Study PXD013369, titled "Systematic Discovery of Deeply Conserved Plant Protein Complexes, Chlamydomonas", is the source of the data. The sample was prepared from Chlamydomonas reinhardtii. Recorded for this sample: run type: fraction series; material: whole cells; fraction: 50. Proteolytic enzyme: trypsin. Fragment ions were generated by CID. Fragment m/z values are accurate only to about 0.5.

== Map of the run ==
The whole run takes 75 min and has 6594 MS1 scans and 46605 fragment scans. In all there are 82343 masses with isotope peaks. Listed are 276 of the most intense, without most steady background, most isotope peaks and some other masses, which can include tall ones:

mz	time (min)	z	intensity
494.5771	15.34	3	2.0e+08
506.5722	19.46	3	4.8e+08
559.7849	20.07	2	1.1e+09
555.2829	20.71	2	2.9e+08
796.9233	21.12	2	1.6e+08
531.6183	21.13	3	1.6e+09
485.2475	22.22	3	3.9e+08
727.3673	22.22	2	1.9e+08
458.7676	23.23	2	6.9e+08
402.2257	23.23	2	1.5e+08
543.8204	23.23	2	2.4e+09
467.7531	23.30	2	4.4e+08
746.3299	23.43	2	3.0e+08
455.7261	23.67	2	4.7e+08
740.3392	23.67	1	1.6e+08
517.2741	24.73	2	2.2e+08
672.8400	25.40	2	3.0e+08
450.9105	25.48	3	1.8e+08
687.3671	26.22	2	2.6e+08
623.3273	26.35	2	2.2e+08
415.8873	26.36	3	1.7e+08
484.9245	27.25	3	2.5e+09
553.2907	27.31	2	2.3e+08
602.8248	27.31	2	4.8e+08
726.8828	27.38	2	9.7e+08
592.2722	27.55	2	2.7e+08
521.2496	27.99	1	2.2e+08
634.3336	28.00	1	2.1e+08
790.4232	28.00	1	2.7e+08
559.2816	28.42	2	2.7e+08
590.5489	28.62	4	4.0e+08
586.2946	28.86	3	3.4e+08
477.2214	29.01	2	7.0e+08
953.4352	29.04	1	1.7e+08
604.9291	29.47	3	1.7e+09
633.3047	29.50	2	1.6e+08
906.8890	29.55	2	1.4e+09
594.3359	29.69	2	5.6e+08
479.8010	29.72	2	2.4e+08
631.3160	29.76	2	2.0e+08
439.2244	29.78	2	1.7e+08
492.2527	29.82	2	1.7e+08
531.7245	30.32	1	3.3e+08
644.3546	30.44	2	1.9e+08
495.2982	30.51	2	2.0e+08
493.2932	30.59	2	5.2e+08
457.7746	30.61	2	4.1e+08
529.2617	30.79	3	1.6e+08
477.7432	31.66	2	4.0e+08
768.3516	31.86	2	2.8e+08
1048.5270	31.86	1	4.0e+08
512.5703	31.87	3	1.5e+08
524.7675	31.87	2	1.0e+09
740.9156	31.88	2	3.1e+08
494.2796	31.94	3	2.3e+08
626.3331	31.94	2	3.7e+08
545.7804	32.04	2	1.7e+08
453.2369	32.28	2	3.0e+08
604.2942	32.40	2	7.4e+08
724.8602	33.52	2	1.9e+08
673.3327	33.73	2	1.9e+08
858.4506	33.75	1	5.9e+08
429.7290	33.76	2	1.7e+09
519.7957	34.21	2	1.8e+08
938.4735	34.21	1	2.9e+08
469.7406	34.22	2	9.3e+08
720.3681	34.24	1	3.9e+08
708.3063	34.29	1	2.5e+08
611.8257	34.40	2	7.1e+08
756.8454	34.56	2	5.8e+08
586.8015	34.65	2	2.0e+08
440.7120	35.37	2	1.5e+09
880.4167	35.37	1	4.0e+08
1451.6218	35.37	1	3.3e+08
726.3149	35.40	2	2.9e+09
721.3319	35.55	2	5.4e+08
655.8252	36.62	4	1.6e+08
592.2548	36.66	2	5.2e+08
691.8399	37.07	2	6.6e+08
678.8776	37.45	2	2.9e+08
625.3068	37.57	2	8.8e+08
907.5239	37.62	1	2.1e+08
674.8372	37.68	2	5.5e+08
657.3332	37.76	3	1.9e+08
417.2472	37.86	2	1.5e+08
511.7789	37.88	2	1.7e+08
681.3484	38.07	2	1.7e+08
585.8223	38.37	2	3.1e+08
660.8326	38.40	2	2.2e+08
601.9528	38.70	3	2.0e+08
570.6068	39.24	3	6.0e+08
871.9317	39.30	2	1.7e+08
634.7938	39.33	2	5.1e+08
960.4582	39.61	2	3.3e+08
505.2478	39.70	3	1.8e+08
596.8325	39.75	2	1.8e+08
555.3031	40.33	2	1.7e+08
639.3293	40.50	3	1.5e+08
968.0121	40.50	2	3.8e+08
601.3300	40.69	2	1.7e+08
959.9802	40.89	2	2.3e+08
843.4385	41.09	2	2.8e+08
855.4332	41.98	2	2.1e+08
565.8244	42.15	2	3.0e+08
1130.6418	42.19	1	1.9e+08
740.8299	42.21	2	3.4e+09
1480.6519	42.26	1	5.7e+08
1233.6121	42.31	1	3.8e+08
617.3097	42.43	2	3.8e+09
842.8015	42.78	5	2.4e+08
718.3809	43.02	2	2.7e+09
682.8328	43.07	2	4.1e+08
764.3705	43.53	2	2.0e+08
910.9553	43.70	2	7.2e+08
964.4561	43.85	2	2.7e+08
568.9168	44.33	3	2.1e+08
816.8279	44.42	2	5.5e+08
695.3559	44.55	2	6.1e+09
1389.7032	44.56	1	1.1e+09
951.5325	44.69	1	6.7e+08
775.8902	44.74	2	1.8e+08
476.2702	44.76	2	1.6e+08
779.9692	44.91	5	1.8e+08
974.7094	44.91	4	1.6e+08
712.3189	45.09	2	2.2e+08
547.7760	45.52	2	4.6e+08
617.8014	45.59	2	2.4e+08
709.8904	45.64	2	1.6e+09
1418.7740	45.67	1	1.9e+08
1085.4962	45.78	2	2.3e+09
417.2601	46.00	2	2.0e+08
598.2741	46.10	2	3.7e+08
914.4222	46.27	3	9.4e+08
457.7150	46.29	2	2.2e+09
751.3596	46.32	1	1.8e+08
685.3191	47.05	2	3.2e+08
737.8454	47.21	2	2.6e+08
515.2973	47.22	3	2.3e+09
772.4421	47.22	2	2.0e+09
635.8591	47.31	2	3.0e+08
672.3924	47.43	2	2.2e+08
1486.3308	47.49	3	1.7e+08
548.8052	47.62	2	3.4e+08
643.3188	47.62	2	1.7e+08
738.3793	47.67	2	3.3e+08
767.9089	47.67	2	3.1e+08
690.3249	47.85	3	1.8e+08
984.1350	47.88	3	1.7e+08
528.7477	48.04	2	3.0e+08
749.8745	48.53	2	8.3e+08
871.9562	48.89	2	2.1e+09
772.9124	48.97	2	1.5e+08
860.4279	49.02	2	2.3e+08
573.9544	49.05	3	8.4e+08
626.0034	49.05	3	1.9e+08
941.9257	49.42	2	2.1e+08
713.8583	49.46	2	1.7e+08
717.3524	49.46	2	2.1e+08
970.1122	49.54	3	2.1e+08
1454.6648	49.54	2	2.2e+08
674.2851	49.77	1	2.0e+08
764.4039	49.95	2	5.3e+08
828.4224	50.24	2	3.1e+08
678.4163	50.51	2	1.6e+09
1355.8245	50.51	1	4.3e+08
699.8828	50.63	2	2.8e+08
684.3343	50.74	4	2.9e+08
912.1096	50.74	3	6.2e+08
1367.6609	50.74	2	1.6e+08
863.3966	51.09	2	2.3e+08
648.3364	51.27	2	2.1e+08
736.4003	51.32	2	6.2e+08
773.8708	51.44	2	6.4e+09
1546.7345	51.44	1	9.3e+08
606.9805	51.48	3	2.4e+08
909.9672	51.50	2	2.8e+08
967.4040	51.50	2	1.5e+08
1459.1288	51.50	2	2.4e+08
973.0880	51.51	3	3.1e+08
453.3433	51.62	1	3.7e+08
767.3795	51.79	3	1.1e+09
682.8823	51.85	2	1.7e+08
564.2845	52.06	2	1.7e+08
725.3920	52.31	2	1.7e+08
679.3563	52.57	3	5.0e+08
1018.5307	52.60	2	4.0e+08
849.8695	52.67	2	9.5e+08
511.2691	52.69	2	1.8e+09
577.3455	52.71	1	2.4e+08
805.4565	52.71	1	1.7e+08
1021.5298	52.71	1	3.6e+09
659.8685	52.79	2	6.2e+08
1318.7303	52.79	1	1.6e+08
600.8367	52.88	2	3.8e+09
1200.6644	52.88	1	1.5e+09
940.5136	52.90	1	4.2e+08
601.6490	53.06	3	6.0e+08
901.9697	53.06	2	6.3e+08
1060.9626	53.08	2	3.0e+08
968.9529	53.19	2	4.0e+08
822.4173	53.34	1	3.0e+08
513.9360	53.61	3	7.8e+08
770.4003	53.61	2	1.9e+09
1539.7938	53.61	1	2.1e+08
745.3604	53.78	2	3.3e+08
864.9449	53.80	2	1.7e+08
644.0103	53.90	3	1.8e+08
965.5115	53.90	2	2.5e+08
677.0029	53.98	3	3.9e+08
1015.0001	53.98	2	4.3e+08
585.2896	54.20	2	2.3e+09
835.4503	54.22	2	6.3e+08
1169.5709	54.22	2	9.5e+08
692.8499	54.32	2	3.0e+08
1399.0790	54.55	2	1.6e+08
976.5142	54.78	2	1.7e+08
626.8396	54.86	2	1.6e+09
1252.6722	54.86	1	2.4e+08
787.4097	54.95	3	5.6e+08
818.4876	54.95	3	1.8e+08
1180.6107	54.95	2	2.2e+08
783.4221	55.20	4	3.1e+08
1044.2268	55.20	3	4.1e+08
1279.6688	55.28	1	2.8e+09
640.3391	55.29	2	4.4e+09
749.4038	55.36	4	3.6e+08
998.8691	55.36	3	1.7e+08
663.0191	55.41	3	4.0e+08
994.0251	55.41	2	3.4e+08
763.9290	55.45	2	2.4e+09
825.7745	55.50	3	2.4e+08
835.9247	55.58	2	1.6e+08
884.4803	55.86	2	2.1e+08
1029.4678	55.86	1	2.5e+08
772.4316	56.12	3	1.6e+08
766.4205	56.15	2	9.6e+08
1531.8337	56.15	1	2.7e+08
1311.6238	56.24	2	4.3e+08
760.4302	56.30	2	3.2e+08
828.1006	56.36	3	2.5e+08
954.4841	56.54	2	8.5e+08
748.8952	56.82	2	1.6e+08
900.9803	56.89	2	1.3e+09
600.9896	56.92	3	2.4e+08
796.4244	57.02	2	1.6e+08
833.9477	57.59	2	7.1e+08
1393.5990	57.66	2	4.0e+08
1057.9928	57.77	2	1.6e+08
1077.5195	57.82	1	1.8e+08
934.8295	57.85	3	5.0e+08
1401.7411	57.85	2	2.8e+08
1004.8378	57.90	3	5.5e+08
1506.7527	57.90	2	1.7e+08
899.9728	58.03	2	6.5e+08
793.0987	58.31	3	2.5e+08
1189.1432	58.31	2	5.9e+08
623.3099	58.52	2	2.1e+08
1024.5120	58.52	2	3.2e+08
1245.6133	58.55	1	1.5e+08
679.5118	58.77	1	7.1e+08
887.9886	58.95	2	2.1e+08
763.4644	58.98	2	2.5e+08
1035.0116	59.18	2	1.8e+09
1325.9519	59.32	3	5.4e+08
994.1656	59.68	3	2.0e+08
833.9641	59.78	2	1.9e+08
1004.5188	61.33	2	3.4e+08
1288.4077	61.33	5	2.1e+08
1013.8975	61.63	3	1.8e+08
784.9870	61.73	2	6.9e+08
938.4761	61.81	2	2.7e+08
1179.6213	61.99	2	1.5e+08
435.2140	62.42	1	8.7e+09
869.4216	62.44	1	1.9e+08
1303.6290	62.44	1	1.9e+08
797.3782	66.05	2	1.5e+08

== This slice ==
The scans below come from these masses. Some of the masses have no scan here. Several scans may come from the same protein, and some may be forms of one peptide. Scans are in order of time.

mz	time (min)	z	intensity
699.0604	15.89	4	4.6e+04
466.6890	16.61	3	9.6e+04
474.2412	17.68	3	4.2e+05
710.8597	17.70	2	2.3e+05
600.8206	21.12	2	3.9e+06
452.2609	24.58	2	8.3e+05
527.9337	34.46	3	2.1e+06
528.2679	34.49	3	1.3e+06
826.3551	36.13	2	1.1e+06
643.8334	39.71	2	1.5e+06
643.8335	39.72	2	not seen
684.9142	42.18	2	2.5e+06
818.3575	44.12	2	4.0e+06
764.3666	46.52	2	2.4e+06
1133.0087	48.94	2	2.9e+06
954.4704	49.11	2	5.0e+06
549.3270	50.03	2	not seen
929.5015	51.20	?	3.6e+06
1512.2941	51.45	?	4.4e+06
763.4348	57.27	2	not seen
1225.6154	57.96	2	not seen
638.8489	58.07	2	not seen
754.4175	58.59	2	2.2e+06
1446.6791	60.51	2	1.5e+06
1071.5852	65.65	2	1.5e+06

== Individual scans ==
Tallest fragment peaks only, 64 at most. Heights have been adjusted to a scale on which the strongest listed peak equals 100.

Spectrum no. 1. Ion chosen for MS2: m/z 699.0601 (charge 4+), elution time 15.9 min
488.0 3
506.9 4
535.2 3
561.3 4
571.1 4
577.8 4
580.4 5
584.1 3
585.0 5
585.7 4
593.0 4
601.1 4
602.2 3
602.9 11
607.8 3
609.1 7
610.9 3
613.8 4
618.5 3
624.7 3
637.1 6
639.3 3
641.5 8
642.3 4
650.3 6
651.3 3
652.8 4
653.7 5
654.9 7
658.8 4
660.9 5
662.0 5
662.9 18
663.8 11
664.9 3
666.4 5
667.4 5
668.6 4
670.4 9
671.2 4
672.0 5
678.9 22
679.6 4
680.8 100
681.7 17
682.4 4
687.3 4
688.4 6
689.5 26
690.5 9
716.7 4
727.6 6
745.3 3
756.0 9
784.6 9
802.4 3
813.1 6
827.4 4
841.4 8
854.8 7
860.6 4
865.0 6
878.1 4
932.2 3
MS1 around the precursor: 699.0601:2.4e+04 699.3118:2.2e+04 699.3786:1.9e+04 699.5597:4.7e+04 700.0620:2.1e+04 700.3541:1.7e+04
What it could be:
1. AGGGAGGGGGGGGGGGGGGGGGGGGGGGGTAEVHYVHR (0.90)
Interpreted peaks:
ion	m/z
y13++	670.4
y16++	756.0

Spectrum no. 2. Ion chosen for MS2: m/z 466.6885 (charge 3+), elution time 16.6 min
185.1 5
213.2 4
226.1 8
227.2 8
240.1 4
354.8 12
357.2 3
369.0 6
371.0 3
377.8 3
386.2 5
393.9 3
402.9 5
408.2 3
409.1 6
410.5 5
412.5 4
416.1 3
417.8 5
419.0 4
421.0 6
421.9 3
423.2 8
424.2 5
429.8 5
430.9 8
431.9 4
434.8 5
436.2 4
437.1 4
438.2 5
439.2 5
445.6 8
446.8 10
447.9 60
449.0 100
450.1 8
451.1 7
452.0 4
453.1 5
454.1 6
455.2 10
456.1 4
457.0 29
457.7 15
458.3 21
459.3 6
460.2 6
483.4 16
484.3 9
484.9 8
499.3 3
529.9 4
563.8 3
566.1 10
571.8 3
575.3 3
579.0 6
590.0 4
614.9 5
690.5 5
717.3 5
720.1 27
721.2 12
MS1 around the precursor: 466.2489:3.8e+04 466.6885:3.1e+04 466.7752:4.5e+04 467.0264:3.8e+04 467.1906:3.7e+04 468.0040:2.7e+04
What it could be: unknown

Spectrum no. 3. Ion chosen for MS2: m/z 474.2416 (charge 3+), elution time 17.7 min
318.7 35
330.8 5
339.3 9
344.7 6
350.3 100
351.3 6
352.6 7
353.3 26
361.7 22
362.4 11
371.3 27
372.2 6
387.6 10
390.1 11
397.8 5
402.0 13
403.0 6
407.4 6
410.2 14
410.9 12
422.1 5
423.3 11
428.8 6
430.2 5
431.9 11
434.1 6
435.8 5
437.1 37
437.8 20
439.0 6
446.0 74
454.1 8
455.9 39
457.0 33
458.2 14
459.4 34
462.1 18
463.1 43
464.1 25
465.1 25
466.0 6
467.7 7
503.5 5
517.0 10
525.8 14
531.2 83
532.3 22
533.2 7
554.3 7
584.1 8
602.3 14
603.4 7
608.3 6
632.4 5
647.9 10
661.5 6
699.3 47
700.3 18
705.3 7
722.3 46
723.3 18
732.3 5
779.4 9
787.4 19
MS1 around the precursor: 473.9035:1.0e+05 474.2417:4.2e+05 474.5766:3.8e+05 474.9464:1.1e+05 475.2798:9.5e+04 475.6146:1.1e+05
What it could be:
1. VHISNGNPAC[Carbamidomethyl]PVR (0.99)
Interpreted peaks:
ion	m/z
y6++	350.3
b7++	361.7
y3	371.3
y3 13C	372.2
y7++	407.4
b8++	410.2
b9++	446.0
b10++	525.8
y4	531.2
y4 13C	532.3
y5	602.3
y5 13C	603.4
b6	608.3
y6	699.3
y6 13C	700.3
b7	722.3
b7 13C	723.3

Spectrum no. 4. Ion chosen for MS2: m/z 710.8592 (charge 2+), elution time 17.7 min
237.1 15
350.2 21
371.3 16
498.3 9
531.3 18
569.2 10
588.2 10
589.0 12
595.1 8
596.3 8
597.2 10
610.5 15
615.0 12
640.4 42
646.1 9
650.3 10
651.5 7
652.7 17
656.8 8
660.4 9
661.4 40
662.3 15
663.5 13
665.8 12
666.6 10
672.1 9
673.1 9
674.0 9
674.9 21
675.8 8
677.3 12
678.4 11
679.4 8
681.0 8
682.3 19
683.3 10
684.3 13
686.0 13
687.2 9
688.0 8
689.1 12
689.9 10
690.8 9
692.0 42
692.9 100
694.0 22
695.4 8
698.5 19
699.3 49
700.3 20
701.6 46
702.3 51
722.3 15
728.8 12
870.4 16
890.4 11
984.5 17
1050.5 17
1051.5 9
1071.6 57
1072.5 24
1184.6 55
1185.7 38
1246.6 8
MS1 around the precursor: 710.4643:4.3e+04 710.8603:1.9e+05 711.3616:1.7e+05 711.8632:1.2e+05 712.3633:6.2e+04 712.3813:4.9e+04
The same neutral mass as scan 3, in a different charge state and at about the same time. Shared peaks include scan 3's b7, y3, y4 and y6.
What it could be:
1. VHISNGNPAC[Carbamidomethyl]PVR (0.99)
Interpreted peaks:
ion	m/z
b2	237.1
b3 or y6++	350.2
y3	371.3
y4	531.3
y12++	661.4
y6	699.3
y6 13C	700.3
p-H2O++	702.3
b7	722.3
y8	870.4
b9	890.4
y9	984.5
b10	1050.5
b10 13C	1051.5
y10	1071.6
y10 13C	1072.5
y11	1184.6
y11 13C	1185.7
b12	1246.6

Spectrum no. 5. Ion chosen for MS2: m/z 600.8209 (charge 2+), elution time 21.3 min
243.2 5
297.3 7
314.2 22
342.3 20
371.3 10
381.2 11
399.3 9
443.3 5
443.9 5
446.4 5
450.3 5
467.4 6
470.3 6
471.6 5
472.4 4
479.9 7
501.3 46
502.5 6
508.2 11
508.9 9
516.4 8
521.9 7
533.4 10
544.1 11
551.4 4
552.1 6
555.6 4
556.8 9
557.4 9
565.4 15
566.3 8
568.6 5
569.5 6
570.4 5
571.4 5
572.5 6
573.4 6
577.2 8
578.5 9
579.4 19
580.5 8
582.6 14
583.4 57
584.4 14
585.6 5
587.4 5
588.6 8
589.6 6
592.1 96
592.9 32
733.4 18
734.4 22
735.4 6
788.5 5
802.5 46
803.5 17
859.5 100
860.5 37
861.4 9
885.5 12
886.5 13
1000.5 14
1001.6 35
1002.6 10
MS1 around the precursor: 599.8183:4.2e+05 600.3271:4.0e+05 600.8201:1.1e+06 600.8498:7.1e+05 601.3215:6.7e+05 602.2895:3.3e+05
What it could be:
1. GGAGVGPTASGTLR (0.95)
Interpreted peaks:
ion	m/z
b4	243.2
a5	314.2
b5	342.3
a6 or y3-H2O	371.3
b6-H2O	381.2
b6	399.3
y4	446.4
y10++	479.9
y5	533.4
y12++	544.1
y13++	572.5
b8-H2O	579.4
b8-H2O 13C	580.5
y6-NH3	587.4
p-H2O++	592.1
y8	802.5
y8 13C	803.5
y9	859.5
y9 13C	860.5

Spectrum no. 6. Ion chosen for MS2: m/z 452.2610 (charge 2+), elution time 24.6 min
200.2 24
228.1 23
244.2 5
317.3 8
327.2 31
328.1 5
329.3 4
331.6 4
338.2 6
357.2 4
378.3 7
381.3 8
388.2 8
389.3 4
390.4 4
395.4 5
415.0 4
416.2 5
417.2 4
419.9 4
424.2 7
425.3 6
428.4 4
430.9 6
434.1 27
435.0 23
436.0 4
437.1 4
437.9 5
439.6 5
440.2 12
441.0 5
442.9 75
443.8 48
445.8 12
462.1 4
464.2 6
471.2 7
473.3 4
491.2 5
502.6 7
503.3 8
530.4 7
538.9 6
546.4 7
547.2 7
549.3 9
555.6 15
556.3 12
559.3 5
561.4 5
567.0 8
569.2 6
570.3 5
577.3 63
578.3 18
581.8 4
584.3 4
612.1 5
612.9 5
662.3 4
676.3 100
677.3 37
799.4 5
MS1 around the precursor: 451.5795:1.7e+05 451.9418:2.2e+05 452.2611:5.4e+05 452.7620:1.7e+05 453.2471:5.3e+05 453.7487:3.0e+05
What it could be:
1. NLVIDTTK (0.65)
2. GAVVLSETK (0.30)
The evidence is split between these peptides.
Interpreted peaks (top candidate):
ion	m/z
a2	200.2
b2	228.1
b3	327.2
b4	440.2
p-H2O++	442.9
y4	464.2
y5-H2O	559.3
y5	577.3
y5 13C	578.3
y6	676.3
y6 13C	677.3

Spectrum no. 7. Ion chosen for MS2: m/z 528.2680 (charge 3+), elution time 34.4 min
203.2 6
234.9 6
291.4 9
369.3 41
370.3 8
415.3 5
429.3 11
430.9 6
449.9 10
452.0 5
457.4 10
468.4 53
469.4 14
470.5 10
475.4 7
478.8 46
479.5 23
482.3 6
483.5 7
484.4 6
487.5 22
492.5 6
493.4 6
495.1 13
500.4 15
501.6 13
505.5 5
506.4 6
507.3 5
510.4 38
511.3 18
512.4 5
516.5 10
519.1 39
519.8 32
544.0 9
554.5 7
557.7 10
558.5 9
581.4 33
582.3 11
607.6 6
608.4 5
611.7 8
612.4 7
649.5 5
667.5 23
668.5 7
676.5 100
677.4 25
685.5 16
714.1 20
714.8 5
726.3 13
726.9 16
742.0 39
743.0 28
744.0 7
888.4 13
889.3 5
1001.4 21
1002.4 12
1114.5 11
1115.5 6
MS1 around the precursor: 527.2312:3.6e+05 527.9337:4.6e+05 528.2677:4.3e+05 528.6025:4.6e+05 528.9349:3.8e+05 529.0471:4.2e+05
What it could be:
1. VMEDHEFILVGRH at M+1 (0.99)
Interpreted peaks:
ion	m/z
a2	203.2
y4++	234.9
y5++	291.4
y3	369.3
y3 13C	370.3
y4	468.4
y4 13C	469.4
y12+++	495.1
y9++	554.5
b9++	557.7
y5	581.4
y5 13C	582.3
b10++	607.6
y10++	611.7
y11-H2O++	667.5
y11++	676.5
b12++	714.1
y12++	742.0
b7	888.4
b7 13C	889.3
b8	1001.4
b8 13C	1002.4
b9	1114.5
b9 13C	1115.5

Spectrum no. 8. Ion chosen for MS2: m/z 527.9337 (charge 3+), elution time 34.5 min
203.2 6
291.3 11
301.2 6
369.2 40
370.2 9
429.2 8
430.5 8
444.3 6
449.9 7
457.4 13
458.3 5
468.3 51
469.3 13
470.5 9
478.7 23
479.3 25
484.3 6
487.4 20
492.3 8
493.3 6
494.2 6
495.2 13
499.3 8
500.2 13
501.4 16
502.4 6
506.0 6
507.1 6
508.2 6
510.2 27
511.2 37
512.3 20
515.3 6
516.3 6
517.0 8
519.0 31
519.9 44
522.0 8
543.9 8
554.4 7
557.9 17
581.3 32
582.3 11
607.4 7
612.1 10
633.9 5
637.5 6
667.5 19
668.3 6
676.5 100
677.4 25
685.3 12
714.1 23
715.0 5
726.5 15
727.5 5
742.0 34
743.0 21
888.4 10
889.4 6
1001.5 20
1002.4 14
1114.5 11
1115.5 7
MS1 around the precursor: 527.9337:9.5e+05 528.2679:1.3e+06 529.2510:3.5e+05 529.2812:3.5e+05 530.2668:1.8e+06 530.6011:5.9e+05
What it could be:
1. VMEDHEFILVGRH (0.99)
Interpreted peaks:
ion	m/z
a2	203.2
y5++	291.3
y3	369.2
y3 13C	370.2
y4	468.3
y4 13C	469.3
b8-H2O++	492.3
y12+++	495.2
b8++	501.4
p-H2O+++	522.0
y9++	554.4
b9++	557.9
y5	581.3
y5 13C	582.3
b10++	607.4
y10++	612.1
y11-H2O++	667.5
y11++	676.5
b12++	714.1
y12++	742.0
b7	888.4
b7 13C	889.4
b8	1001.5
b8 13C	1002.4
b9	1114.5
b9 13C	1115.5

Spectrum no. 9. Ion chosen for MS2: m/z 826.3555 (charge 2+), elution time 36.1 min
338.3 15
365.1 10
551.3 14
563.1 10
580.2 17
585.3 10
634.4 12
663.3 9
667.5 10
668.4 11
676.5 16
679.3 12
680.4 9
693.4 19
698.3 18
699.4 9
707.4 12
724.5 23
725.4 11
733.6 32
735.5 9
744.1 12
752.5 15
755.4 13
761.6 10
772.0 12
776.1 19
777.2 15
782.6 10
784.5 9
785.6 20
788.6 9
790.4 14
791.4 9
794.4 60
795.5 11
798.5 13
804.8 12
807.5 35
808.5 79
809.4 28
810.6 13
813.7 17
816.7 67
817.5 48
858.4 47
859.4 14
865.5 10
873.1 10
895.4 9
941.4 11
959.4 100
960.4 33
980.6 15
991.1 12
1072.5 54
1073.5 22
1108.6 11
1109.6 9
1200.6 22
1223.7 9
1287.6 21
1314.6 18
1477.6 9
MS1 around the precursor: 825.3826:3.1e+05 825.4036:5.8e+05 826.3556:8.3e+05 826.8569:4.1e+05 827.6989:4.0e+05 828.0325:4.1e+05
What it could be:
1. FGC[Carbamidomethyl]SQLTC[Carbamidomethyl]M[Oxidation]NVYR (0.99)
Interpreted peaks:
ion	m/z
y2	338.3
b3	365.1
y4	551.3
b5-NH3	563.1
b5	580.2
b6	693.4
y5	698.3
y5 13C	699.4
y11++	724.5
b7	794.4
b7 13C	795.5
y6	858.4
y6 13C	859.4
y7-H2O	941.4
y7	959.4
y7 13C	960.4
y8	1072.5
y8 13C	1073.5
y9	1200.6
y10	1287.6
b11	1314.6
b12	1477.6

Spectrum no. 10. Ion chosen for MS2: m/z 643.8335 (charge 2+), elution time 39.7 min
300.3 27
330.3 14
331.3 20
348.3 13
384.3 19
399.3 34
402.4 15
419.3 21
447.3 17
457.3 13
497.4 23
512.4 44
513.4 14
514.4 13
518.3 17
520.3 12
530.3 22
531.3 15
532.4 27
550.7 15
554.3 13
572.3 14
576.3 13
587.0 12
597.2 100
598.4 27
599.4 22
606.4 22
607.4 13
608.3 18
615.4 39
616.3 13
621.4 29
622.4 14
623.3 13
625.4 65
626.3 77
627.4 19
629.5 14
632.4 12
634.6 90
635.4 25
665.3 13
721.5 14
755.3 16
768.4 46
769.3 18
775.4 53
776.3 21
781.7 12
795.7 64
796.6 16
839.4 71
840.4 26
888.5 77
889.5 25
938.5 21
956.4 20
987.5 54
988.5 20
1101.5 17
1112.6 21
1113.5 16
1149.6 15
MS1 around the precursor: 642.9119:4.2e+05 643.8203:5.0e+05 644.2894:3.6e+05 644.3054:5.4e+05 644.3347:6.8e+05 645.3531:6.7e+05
What it could be:
1. DAIVIEDEAGVR (0.99)
Interpreted peaks:
ion	m/z
b3	300.3
y3	331.3
y4-H2O	384.3
b4	399.3
y4	402.4
b5	512.4
b5 13C	513.4
y5	531.3
p-H2O++	634.6
y7	775.4
y7 13C	776.3
y8	888.5
y8 13C	889.5
b9-H2O	938.5
b9	956.4
y9	987.5
y9 13C	988.5
b11	1112.6
b11 13C	1113.5

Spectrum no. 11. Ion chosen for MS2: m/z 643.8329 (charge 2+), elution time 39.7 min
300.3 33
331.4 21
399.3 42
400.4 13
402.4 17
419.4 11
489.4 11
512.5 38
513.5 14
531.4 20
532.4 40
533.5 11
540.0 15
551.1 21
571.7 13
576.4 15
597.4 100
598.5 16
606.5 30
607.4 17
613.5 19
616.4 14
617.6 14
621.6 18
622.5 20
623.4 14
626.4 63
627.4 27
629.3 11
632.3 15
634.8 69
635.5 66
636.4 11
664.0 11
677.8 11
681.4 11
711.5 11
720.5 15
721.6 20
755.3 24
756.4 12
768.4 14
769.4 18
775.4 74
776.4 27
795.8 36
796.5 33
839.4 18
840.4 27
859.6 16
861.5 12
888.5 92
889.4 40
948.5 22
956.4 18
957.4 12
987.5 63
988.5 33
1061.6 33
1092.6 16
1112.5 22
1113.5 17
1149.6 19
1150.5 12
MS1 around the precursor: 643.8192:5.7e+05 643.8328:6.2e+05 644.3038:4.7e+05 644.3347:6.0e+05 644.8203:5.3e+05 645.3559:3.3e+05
Same precursor as scan 10 and at about the same time. Recurring here: scan 10's b9, b11, y3, y4, y5, y7, y8 and y9.
What it could be:
1. DAIVIEDEAGVR (0.99)
Interpreted peaks:
ion	m/z
b3	300.3
y3	331.4
b4	399.3
b4 13C	400.4
y4	402.4
b5	512.5
b5 13C	513.5
y5	531.4
y10++	551.1
y6-NH3	629.3
p-H2O++	634.8
y7	775.4
y7 13C	776.4
y8	888.5
y8 13C	889.4
b9	956.4
b9 13C	957.4
y9	987.5
y9 13C	988.5
b11	1112.5
b11 13C	1113.5

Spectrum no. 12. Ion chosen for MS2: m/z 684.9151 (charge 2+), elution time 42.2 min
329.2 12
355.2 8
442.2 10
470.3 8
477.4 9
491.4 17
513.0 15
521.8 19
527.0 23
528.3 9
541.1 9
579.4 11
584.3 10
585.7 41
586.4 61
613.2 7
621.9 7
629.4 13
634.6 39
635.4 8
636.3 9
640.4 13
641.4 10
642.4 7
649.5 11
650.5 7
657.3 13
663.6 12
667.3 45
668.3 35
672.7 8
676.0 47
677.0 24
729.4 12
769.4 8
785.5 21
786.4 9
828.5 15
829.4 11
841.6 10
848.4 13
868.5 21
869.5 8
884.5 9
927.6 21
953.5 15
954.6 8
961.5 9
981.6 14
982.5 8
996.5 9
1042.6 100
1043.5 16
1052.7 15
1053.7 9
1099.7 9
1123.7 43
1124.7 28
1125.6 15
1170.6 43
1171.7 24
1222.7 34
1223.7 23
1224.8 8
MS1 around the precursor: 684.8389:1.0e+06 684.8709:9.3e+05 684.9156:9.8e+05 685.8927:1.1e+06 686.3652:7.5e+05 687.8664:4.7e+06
What it could be:
1. LREELVGALAAVK (0.99)
Interpreted peaks:
ion	m/z
b4	528.3
a5	613.2
y7	629.4
p-H2O++	676.0
a7	769.4
y9	841.6
b8	868.5
b8 13C	869.5
y10-NH3 or a9	953.5
b9	981.6
b9 13C	982.5
b10	1052.7
b10 13C	1053.7
y11	1099.7
b11	1123.7
b11 13C	1124.7
b12	1222.7
b12 13C	1223.7

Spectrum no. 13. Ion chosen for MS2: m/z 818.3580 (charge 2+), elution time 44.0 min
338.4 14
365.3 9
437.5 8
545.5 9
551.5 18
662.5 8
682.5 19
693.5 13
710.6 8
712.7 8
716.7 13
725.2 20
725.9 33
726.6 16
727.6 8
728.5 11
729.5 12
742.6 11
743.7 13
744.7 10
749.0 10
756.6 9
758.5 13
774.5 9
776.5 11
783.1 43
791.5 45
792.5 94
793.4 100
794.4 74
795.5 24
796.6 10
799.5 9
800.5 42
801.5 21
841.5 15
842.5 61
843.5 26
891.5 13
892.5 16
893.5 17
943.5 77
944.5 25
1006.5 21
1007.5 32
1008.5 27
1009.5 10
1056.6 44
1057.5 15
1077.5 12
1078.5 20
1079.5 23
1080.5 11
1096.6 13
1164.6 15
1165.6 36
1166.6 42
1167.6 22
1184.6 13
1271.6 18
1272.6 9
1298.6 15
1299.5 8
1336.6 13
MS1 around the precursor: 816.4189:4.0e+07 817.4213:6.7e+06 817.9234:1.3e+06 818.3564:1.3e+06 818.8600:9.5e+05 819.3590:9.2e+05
Relative to scan 9, the neutral mass is about 16.00 Da lighter. The peaks in common include that scan's b3, b6, y2 and y4. Moved by the same mass: that scan's b11 to 1298.6, y5 to 682.5, y6 to 842.5, y7 to 943.5, y8 to 1056.6.
What it could be:
1. FGC[Carbamidomethyl]SQLTC[Carbamidomethyl]MNVYR (0.99)
Interpreted peaks:
ion	m/z
y2	338.4
b3	365.3
y3	437.5
y4	551.5
y5	682.5
b6	693.5
b7-H2O	776.5
y6	842.5
y6 13C	843.5
y7	943.5
y7 13C	944.5
y8	1056.6
y8 13C	1057.5
y9	1184.6
y10	1271.6
y10 13C	1272.6
b11	1298.6
b11 13C	1299.5

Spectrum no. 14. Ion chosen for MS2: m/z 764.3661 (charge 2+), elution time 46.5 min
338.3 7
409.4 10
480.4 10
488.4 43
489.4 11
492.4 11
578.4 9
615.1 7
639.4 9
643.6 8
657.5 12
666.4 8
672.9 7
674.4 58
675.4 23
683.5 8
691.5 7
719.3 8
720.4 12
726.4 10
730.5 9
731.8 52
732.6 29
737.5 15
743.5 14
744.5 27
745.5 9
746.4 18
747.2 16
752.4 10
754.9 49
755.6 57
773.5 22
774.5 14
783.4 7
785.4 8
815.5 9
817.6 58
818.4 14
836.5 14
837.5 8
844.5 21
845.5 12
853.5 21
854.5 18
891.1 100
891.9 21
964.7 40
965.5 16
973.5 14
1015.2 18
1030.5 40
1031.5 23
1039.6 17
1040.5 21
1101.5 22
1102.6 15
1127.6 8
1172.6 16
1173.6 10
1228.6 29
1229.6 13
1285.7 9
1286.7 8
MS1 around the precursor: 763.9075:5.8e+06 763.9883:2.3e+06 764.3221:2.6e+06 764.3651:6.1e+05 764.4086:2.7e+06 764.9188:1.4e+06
What it could be:
1. WITSGEYIQMSGR (0.99)
Interpreted peaks:
ion	m/z
b4	488.4
b4 13C	489.4
y8++	492.4
y5	578.4
y11++	615.1
b6	674.4
b6 13C	675.4
y6	691.5
p-H2O++	755.6
y7	854.5
y9	1040.5
y10	1127.6
y11	1228.6
y11 13C	1229.6

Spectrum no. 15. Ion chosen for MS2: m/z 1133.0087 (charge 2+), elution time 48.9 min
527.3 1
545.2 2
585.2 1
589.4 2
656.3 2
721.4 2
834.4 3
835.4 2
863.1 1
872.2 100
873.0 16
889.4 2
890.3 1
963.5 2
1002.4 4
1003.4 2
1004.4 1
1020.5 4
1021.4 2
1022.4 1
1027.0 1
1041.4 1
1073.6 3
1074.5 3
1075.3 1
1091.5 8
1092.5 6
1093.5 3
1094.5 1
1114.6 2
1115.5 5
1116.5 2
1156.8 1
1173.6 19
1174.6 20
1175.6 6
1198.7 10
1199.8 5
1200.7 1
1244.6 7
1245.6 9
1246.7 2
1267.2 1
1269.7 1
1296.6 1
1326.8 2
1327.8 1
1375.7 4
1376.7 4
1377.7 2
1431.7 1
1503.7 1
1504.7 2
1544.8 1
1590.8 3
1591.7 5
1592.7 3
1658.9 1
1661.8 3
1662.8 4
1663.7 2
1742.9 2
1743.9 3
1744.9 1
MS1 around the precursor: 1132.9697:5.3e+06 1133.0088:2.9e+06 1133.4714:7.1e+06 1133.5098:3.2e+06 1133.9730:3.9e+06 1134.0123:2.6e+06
What it could be:
1. EC[Carbamidomethyl]EALASQMAPLELNSEDEK at M+1 (0.95)
Interpreted peaks:
ion	m/z
y6	721.4
y7	834.4
y7 13C	835.4
y8	963.5
b9-H2O	1002.4
b9	1020.5
b9 13C	1021.4
b10-H2O	1073.6
b10	1091.5
b10 13C	1092.5
y10	1173.6
y11	1244.6
y12	1375.7
y12 13C	1376.7
y14	1590.8
y15	1661.8

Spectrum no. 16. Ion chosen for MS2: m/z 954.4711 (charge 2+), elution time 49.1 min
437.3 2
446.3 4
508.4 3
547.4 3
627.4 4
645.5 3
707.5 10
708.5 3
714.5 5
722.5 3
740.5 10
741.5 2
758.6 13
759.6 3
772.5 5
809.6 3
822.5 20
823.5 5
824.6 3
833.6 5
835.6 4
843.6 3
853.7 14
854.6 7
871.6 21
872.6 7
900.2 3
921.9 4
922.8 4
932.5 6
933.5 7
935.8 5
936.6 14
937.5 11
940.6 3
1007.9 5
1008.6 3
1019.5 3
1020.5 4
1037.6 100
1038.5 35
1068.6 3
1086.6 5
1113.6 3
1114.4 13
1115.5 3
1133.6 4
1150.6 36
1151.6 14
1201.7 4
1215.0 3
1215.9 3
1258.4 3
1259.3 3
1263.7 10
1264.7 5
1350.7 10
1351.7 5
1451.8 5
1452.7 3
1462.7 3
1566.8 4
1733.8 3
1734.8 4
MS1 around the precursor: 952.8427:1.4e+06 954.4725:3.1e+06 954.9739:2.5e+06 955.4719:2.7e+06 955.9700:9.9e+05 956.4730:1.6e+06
What it could be:
1. IEVDTSLISQDC[Carbamidomethyl]TSALR (0.99)
Interpreted peaks:
ion	m/z
y4	446.3
y5	547.4
b6-H2O	627.4
b6	645.5
y6	707.5
y6 13C	708.5
b7-H2O	740.5
b7-H2O 13C	741.5
b7	758.6
b7 13C	759.6
y7	822.5
y7 13C	823.5
y15++	833.6
a8	843.6
b8-H2O	853.7
b8-H2O 13C	854.6
b8	871.6
b8 13C	872.6
y8-H2O	932.5
y8-NH3	933.5
b9-H2O	940.6
y9-H2O	1019.5
y9-NH3	1020.5
y9	1037.6
y9 13C	1038.5
b10-H2O	1068.6
b10	1086.6
y10-NH3	1133.6
y10	1150.6
y10 13C	1151.6
b11	1201.7
y11	1263.7
y11 13C	1264.7
y12	1350.7
y12 13C	1351.7
y13	1451.8
y13 13C	1452.7
b13	1462.7
y14	1566.8
b16	1733.8
b16 13C	1734.8

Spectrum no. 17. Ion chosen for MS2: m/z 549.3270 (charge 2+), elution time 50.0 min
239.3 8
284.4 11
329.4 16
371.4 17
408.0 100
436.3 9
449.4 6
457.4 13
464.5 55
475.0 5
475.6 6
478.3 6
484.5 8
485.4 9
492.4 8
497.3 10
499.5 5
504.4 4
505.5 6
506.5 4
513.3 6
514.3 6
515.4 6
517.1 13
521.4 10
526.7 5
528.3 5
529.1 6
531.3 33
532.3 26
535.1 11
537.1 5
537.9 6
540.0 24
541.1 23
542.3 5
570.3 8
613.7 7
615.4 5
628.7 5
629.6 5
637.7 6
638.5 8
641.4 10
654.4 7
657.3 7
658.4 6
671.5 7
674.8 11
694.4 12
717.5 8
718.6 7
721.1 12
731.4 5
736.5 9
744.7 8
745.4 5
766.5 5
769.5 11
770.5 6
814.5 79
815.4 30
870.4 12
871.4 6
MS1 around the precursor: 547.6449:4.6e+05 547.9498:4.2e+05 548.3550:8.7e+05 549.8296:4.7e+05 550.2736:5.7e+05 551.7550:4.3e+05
What it could be:
1. VALPFLQPGR (0.99)
Interpreted peaks:
ion	m/z
b3	284.4
y3	329.4
y7++	408.0
y4	457.4
y8++	464.5
b5	528.3
y5	570.3
b6	641.4
y6	717.5
b7	769.5
b7 13C	770.5
y7	814.5
y7 13C	815.4

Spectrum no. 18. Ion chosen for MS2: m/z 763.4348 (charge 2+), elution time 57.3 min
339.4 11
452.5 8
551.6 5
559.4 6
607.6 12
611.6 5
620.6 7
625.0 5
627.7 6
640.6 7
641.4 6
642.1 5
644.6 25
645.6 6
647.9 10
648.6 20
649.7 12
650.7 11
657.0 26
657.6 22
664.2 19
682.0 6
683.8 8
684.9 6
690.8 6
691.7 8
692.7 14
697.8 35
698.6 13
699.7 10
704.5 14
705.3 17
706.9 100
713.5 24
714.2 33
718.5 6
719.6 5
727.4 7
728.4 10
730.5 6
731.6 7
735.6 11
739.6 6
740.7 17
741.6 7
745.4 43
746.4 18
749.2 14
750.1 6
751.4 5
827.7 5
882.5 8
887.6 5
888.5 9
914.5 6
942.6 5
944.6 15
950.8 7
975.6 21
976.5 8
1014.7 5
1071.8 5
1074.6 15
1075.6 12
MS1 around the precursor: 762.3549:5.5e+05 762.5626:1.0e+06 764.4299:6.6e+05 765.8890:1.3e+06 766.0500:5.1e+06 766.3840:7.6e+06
What it could be:
1. LPQIVSMLPMLQR (0.70)
Interpreted peaks:
ion	m/z
b3	339.4
b4	452.5
b5	551.6
y5	644.6
y5 13C	645.6
y12++	706.9
b7-H2O	751.4
b8	882.5
y7	888.5
y8	975.6
y8 13C	976.5
y9	1074.6
y9 13C	1075.6

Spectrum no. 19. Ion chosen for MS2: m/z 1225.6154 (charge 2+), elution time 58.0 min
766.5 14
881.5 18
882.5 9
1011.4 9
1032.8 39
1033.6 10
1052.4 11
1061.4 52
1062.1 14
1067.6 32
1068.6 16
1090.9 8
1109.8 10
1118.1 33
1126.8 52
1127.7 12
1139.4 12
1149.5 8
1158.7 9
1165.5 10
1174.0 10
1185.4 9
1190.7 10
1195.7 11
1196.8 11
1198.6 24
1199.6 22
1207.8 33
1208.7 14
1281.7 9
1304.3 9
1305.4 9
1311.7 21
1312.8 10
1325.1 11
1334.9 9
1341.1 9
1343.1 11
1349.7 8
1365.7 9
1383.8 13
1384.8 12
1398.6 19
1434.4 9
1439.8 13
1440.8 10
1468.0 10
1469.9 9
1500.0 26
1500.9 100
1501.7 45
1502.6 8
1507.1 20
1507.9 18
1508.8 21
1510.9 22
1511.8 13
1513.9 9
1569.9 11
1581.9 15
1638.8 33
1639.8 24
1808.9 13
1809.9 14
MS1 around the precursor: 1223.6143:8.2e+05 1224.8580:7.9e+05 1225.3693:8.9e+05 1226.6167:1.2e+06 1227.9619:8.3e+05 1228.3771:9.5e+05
What it could be:
1. VVMGPGTGLGAAQLMWDTGLNAYK (0.99)
Interpreted peaks:
ion	m/z
y7	766.5
y8	881.5
y8 13C	882.5
y20++	1032.8
y21++	1061.4
y9	1067.6
y9 13C	1068.6
y22++	1126.8
y10	1198.6
y10 13C	1199.6
y11	1311.7
y11 13C	1312.8
b15	1383.8
b15 13C	1384.8
y12	1439.8
y12 13C	1440.8
y13	1510.9
y13 13C	1511.8
b16	1569.9
y14	1581.9
y15	1638.8
y15 13C	1639.8
y17	1808.9
y17 13C	1809.9

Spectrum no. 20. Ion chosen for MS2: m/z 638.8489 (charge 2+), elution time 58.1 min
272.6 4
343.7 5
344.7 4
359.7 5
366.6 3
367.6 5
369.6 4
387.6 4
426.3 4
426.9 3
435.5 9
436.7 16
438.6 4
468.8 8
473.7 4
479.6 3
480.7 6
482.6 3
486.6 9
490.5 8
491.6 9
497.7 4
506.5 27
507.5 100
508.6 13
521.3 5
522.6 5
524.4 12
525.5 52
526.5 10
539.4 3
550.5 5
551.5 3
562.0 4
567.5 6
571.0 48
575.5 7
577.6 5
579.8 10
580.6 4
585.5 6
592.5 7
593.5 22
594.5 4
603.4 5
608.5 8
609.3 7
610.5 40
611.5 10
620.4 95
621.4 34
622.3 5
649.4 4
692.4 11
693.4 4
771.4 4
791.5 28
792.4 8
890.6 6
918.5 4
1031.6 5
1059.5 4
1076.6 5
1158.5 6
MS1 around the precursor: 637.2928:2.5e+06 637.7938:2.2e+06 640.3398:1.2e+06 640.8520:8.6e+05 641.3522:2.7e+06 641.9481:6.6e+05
What it could be:
1. SLDAVVDAFLAR (0.90)
Interpreted peaks:
ion	m/z
b5	486.6
y4	506.5
b6-H2O	567.5
y5	577.6
b6	585.5
y6	692.4
y6 13C	693.4
b8	771.4
y7	791.5
y7 13C	792.4
b9	918.5
b10	1031.6
y10	1076.6

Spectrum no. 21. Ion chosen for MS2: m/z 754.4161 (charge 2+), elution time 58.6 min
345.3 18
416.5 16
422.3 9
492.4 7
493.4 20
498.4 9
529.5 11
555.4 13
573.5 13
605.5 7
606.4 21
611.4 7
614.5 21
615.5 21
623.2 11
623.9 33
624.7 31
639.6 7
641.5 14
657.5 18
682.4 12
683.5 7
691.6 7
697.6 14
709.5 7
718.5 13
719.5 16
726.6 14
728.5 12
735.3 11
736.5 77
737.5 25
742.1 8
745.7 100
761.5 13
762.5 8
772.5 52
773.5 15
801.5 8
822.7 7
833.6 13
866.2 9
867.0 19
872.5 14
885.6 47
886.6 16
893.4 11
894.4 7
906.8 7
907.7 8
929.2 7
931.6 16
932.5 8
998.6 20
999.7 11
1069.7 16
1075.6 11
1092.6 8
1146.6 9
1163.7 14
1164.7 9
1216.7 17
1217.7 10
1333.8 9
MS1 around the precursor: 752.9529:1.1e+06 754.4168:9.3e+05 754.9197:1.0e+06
What it could be:
1. QYFALLDQLAGLR (0.99)
Interpreted peaks:
ion	m/z
y3	345.3
y4	416.5
b3-NH3	422.3
b4-H2O	492.4
y5	529.5
b5-H2O	605.5
b5-NH3	606.4
b5	623.2
y6-H2O	639.6
y6	657.5
b6-H2O	718.5
b6-NH3	719.5
b6	736.5
b6 13C	737.5
p-H2O++	745.7
y7	772.5
y7 13C	773.5
b7-H2O	833.6
y8	885.6
y8 13C	886.6
y9	998.6
y9 13C	999.7
y10	1069.7
b9-NH3	1075.6
b9	1092.6
b10-NH3	1146.6
b10	1163.7
b10 13C	1164.7
y11	1216.7
y11 13C	1217.7
b12	1333.8

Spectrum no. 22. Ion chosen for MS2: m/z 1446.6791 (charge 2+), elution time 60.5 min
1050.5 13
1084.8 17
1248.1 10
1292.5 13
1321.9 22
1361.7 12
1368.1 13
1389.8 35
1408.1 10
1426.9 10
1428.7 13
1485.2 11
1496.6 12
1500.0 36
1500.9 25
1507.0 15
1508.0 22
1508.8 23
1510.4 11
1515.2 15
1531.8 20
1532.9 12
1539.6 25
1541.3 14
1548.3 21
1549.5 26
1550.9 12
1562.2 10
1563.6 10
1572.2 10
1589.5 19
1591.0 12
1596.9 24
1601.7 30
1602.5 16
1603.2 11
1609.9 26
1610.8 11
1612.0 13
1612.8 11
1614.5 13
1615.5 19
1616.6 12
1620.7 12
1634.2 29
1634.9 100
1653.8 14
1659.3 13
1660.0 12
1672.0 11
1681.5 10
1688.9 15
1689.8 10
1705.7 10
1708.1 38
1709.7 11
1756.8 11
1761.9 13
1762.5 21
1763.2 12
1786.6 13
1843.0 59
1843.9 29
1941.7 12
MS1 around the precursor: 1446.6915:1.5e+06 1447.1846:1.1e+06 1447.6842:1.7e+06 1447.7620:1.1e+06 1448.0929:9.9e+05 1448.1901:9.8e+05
What it could be:
1. YSPDYVPEVPTIAAGFNDFPWSYTR (0.90)
Interpreted peaks:
ion	m/z
b9	1050.5
y19++	1084.8
y23++	1321.9
b12	1361.7
y11	1389.8
y13	1531.8
y13 13C	1532.9
b16	1708.1
y16	1843.0
y16 13C	1843.9

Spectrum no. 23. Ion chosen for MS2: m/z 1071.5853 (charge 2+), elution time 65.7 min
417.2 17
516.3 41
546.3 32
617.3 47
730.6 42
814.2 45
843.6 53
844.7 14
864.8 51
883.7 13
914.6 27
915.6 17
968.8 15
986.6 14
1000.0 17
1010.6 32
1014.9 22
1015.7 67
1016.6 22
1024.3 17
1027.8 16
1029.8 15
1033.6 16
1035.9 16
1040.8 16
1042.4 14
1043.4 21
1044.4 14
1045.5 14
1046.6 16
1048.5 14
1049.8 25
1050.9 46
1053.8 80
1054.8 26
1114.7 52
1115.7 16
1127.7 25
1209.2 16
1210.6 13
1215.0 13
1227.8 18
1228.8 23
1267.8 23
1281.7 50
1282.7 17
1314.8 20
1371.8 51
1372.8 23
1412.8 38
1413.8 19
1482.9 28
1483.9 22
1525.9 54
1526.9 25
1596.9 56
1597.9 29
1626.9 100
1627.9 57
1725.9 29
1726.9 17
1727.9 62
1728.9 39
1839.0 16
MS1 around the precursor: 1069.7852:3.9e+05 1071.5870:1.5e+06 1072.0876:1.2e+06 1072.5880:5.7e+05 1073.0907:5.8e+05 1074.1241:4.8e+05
What it could be:
1. [Acetyl]-ASTITPSAGSLVTALLAEIER (0.99)
Interpreted peaks:
ion	m/z
y3	417.2
b5	516.3
y4	546.3
y5	617.3
y6	730.6
y16++	814.2
y7	843.6
y7 13C	844.7
y17++	864.8
y8	914.6
y8 13C	915.6
b11-H2O	1010.6
y9	1015.7
y9 13C	1016.6
y10	1114.7
y10 13C	1115.7
b12	1127.7
b13-H2O	1210.6
y11	1227.8
b13	1228.8
b14-H2O	1281.7
b14-H2O 13C	1282.7
y12	1314.8
y13	1371.8
y13 13C	1372.8
b15	1412.8
b15 13C	1413.8
b16	1525.9
b16 13C	1526.9
b17	1596.9
b17 13C	1597.9
y16	1626.9
y16 13C	1627.9
b18	1725.9
b18 13C	1726.9
y17	1727.9
y17 13C	1728.9
b19	1839.0

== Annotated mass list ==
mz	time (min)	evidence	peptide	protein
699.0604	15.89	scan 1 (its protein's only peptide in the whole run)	AGGGAGGGGGGGGGGGGGGGGGGGGGGGGTAEVHYVHR	Pep3/Vps18 beta-propeller domain-containing protein (A0A2K3DJP5) (rests on one peptide)
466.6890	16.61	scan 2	unassigned	-
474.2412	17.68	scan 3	VHISNGNPAC[Carbamidomethyl]PVR	Uncharacterized protein (A0A2K3D5W8)
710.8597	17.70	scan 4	VHISNGNPAC[Carbamidomethyl]PVR	Uncharacterized protein (A0A2K3D5W8)
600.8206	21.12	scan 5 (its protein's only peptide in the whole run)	GGAGVGPTASGTLR	Uncharacterized protein (A0A2K3D906) (rests on one peptide)
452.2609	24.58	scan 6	NLVIDTTK (uncertain)	Uncharacterized protein (A0A2K3D5W8), if the peptide is right
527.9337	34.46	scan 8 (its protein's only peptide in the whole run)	VMEDHEFILVGRH	4-hydroxy-tetrahydrodipicolinate synthase (A0A2K3E2N0) (rests on one peptide)
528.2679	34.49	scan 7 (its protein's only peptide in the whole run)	VMEDHEFILVGRH at M+1	4-hydroxy-tetrahydrodipicolinate synthase (A0A2K3E2N0) (rests on one peptide)
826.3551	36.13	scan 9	FGC[Carbamidomethyl]SQLTC[Carbamidomethyl]M[Oxidation]NVYR	Uncharacterized protein (A0A2K3D5W8)
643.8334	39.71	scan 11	DAIVIEDEAGVR	Uncharacterized protein (A0A2K3E3F4)
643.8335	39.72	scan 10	DAIVIEDEAGVR	Uncharacterized protein (A0A2K3E3F4)
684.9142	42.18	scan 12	LREELVGALAAVK	Uncharacterized protein (A0A2K3E3F4)
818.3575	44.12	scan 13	FGC[Carbamidomethyl]SQLTC[Carbamidomethyl]MNVYR	Uncharacterized protein (A0A2K3D5W8)
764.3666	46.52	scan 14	WITSGEYIQMSGR	Uncharacterized protein (A0A2K3E3F4)
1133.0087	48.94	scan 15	EC[Carbamidomethyl]EALASQMAPLELNSEDEK at M+1	Uncharacterized protein (A0A2K3E3F4)
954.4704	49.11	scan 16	IEVDTSLISQDC[Carbamidomethyl]TSALR	Uncharacterized protein (A0A2K3D5W8)
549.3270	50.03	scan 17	VALPFLQPGR	Uncharacterized protein (A0A2K3E3F4)
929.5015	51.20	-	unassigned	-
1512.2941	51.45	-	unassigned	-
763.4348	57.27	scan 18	LPQIVSMLPMLQR (uncertain)	Uncharacterized protein (A0A2K3E3F4), if the peptide is right
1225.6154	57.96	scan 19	VVMGPGTGLGAAQLMWDTGLNAYK	Uncharacterized protein (A8HQP1)
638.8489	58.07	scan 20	SLDAVVDAFLAR	Uncharacterized protein (A8HQP1)
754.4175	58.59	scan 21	QYFALLDQLAGLR	Uncharacterized protein (A0A2K3E3F4)
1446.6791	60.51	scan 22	YSPDYVPEVPTIAAGFNDFPWSYTR	Uncharacterized protein (A0A2K3D5W8)
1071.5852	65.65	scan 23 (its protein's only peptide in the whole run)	[Acetyl]-ASTITPSAGSLVTALLAEIER	RRM domain-containing protein (A0A2K3CVN9) (rests on one peptide)

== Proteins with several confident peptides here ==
- Scans 3, 4, 9, 13, 16 and 22: 4 peptides of Uncharacterized protein (CHLRE_12g554350v5, A0A2K3D5W8). These scans cover residues 103-132 and 163-200 of its 353 residues. Scan 6 may belong here too.
- Scans 10, 11, 12, 14, 15, 17 and 21: 6 peptides of Uncharacterized protein (CHLRE_02g117900v5, A0A2K3E3F4). These scans cover residues 377-396, 490-502, 592-616, 628-637 and 992-1004 of its 1130 residues. Scan 18 may belong here too.
- Scans 19 and 20: 2 peptides of Uncharacterized protein (CHLRE_01g032700v5, A8HQP1). These scans cover residues 84-95 and 179-202 of its 381 residues.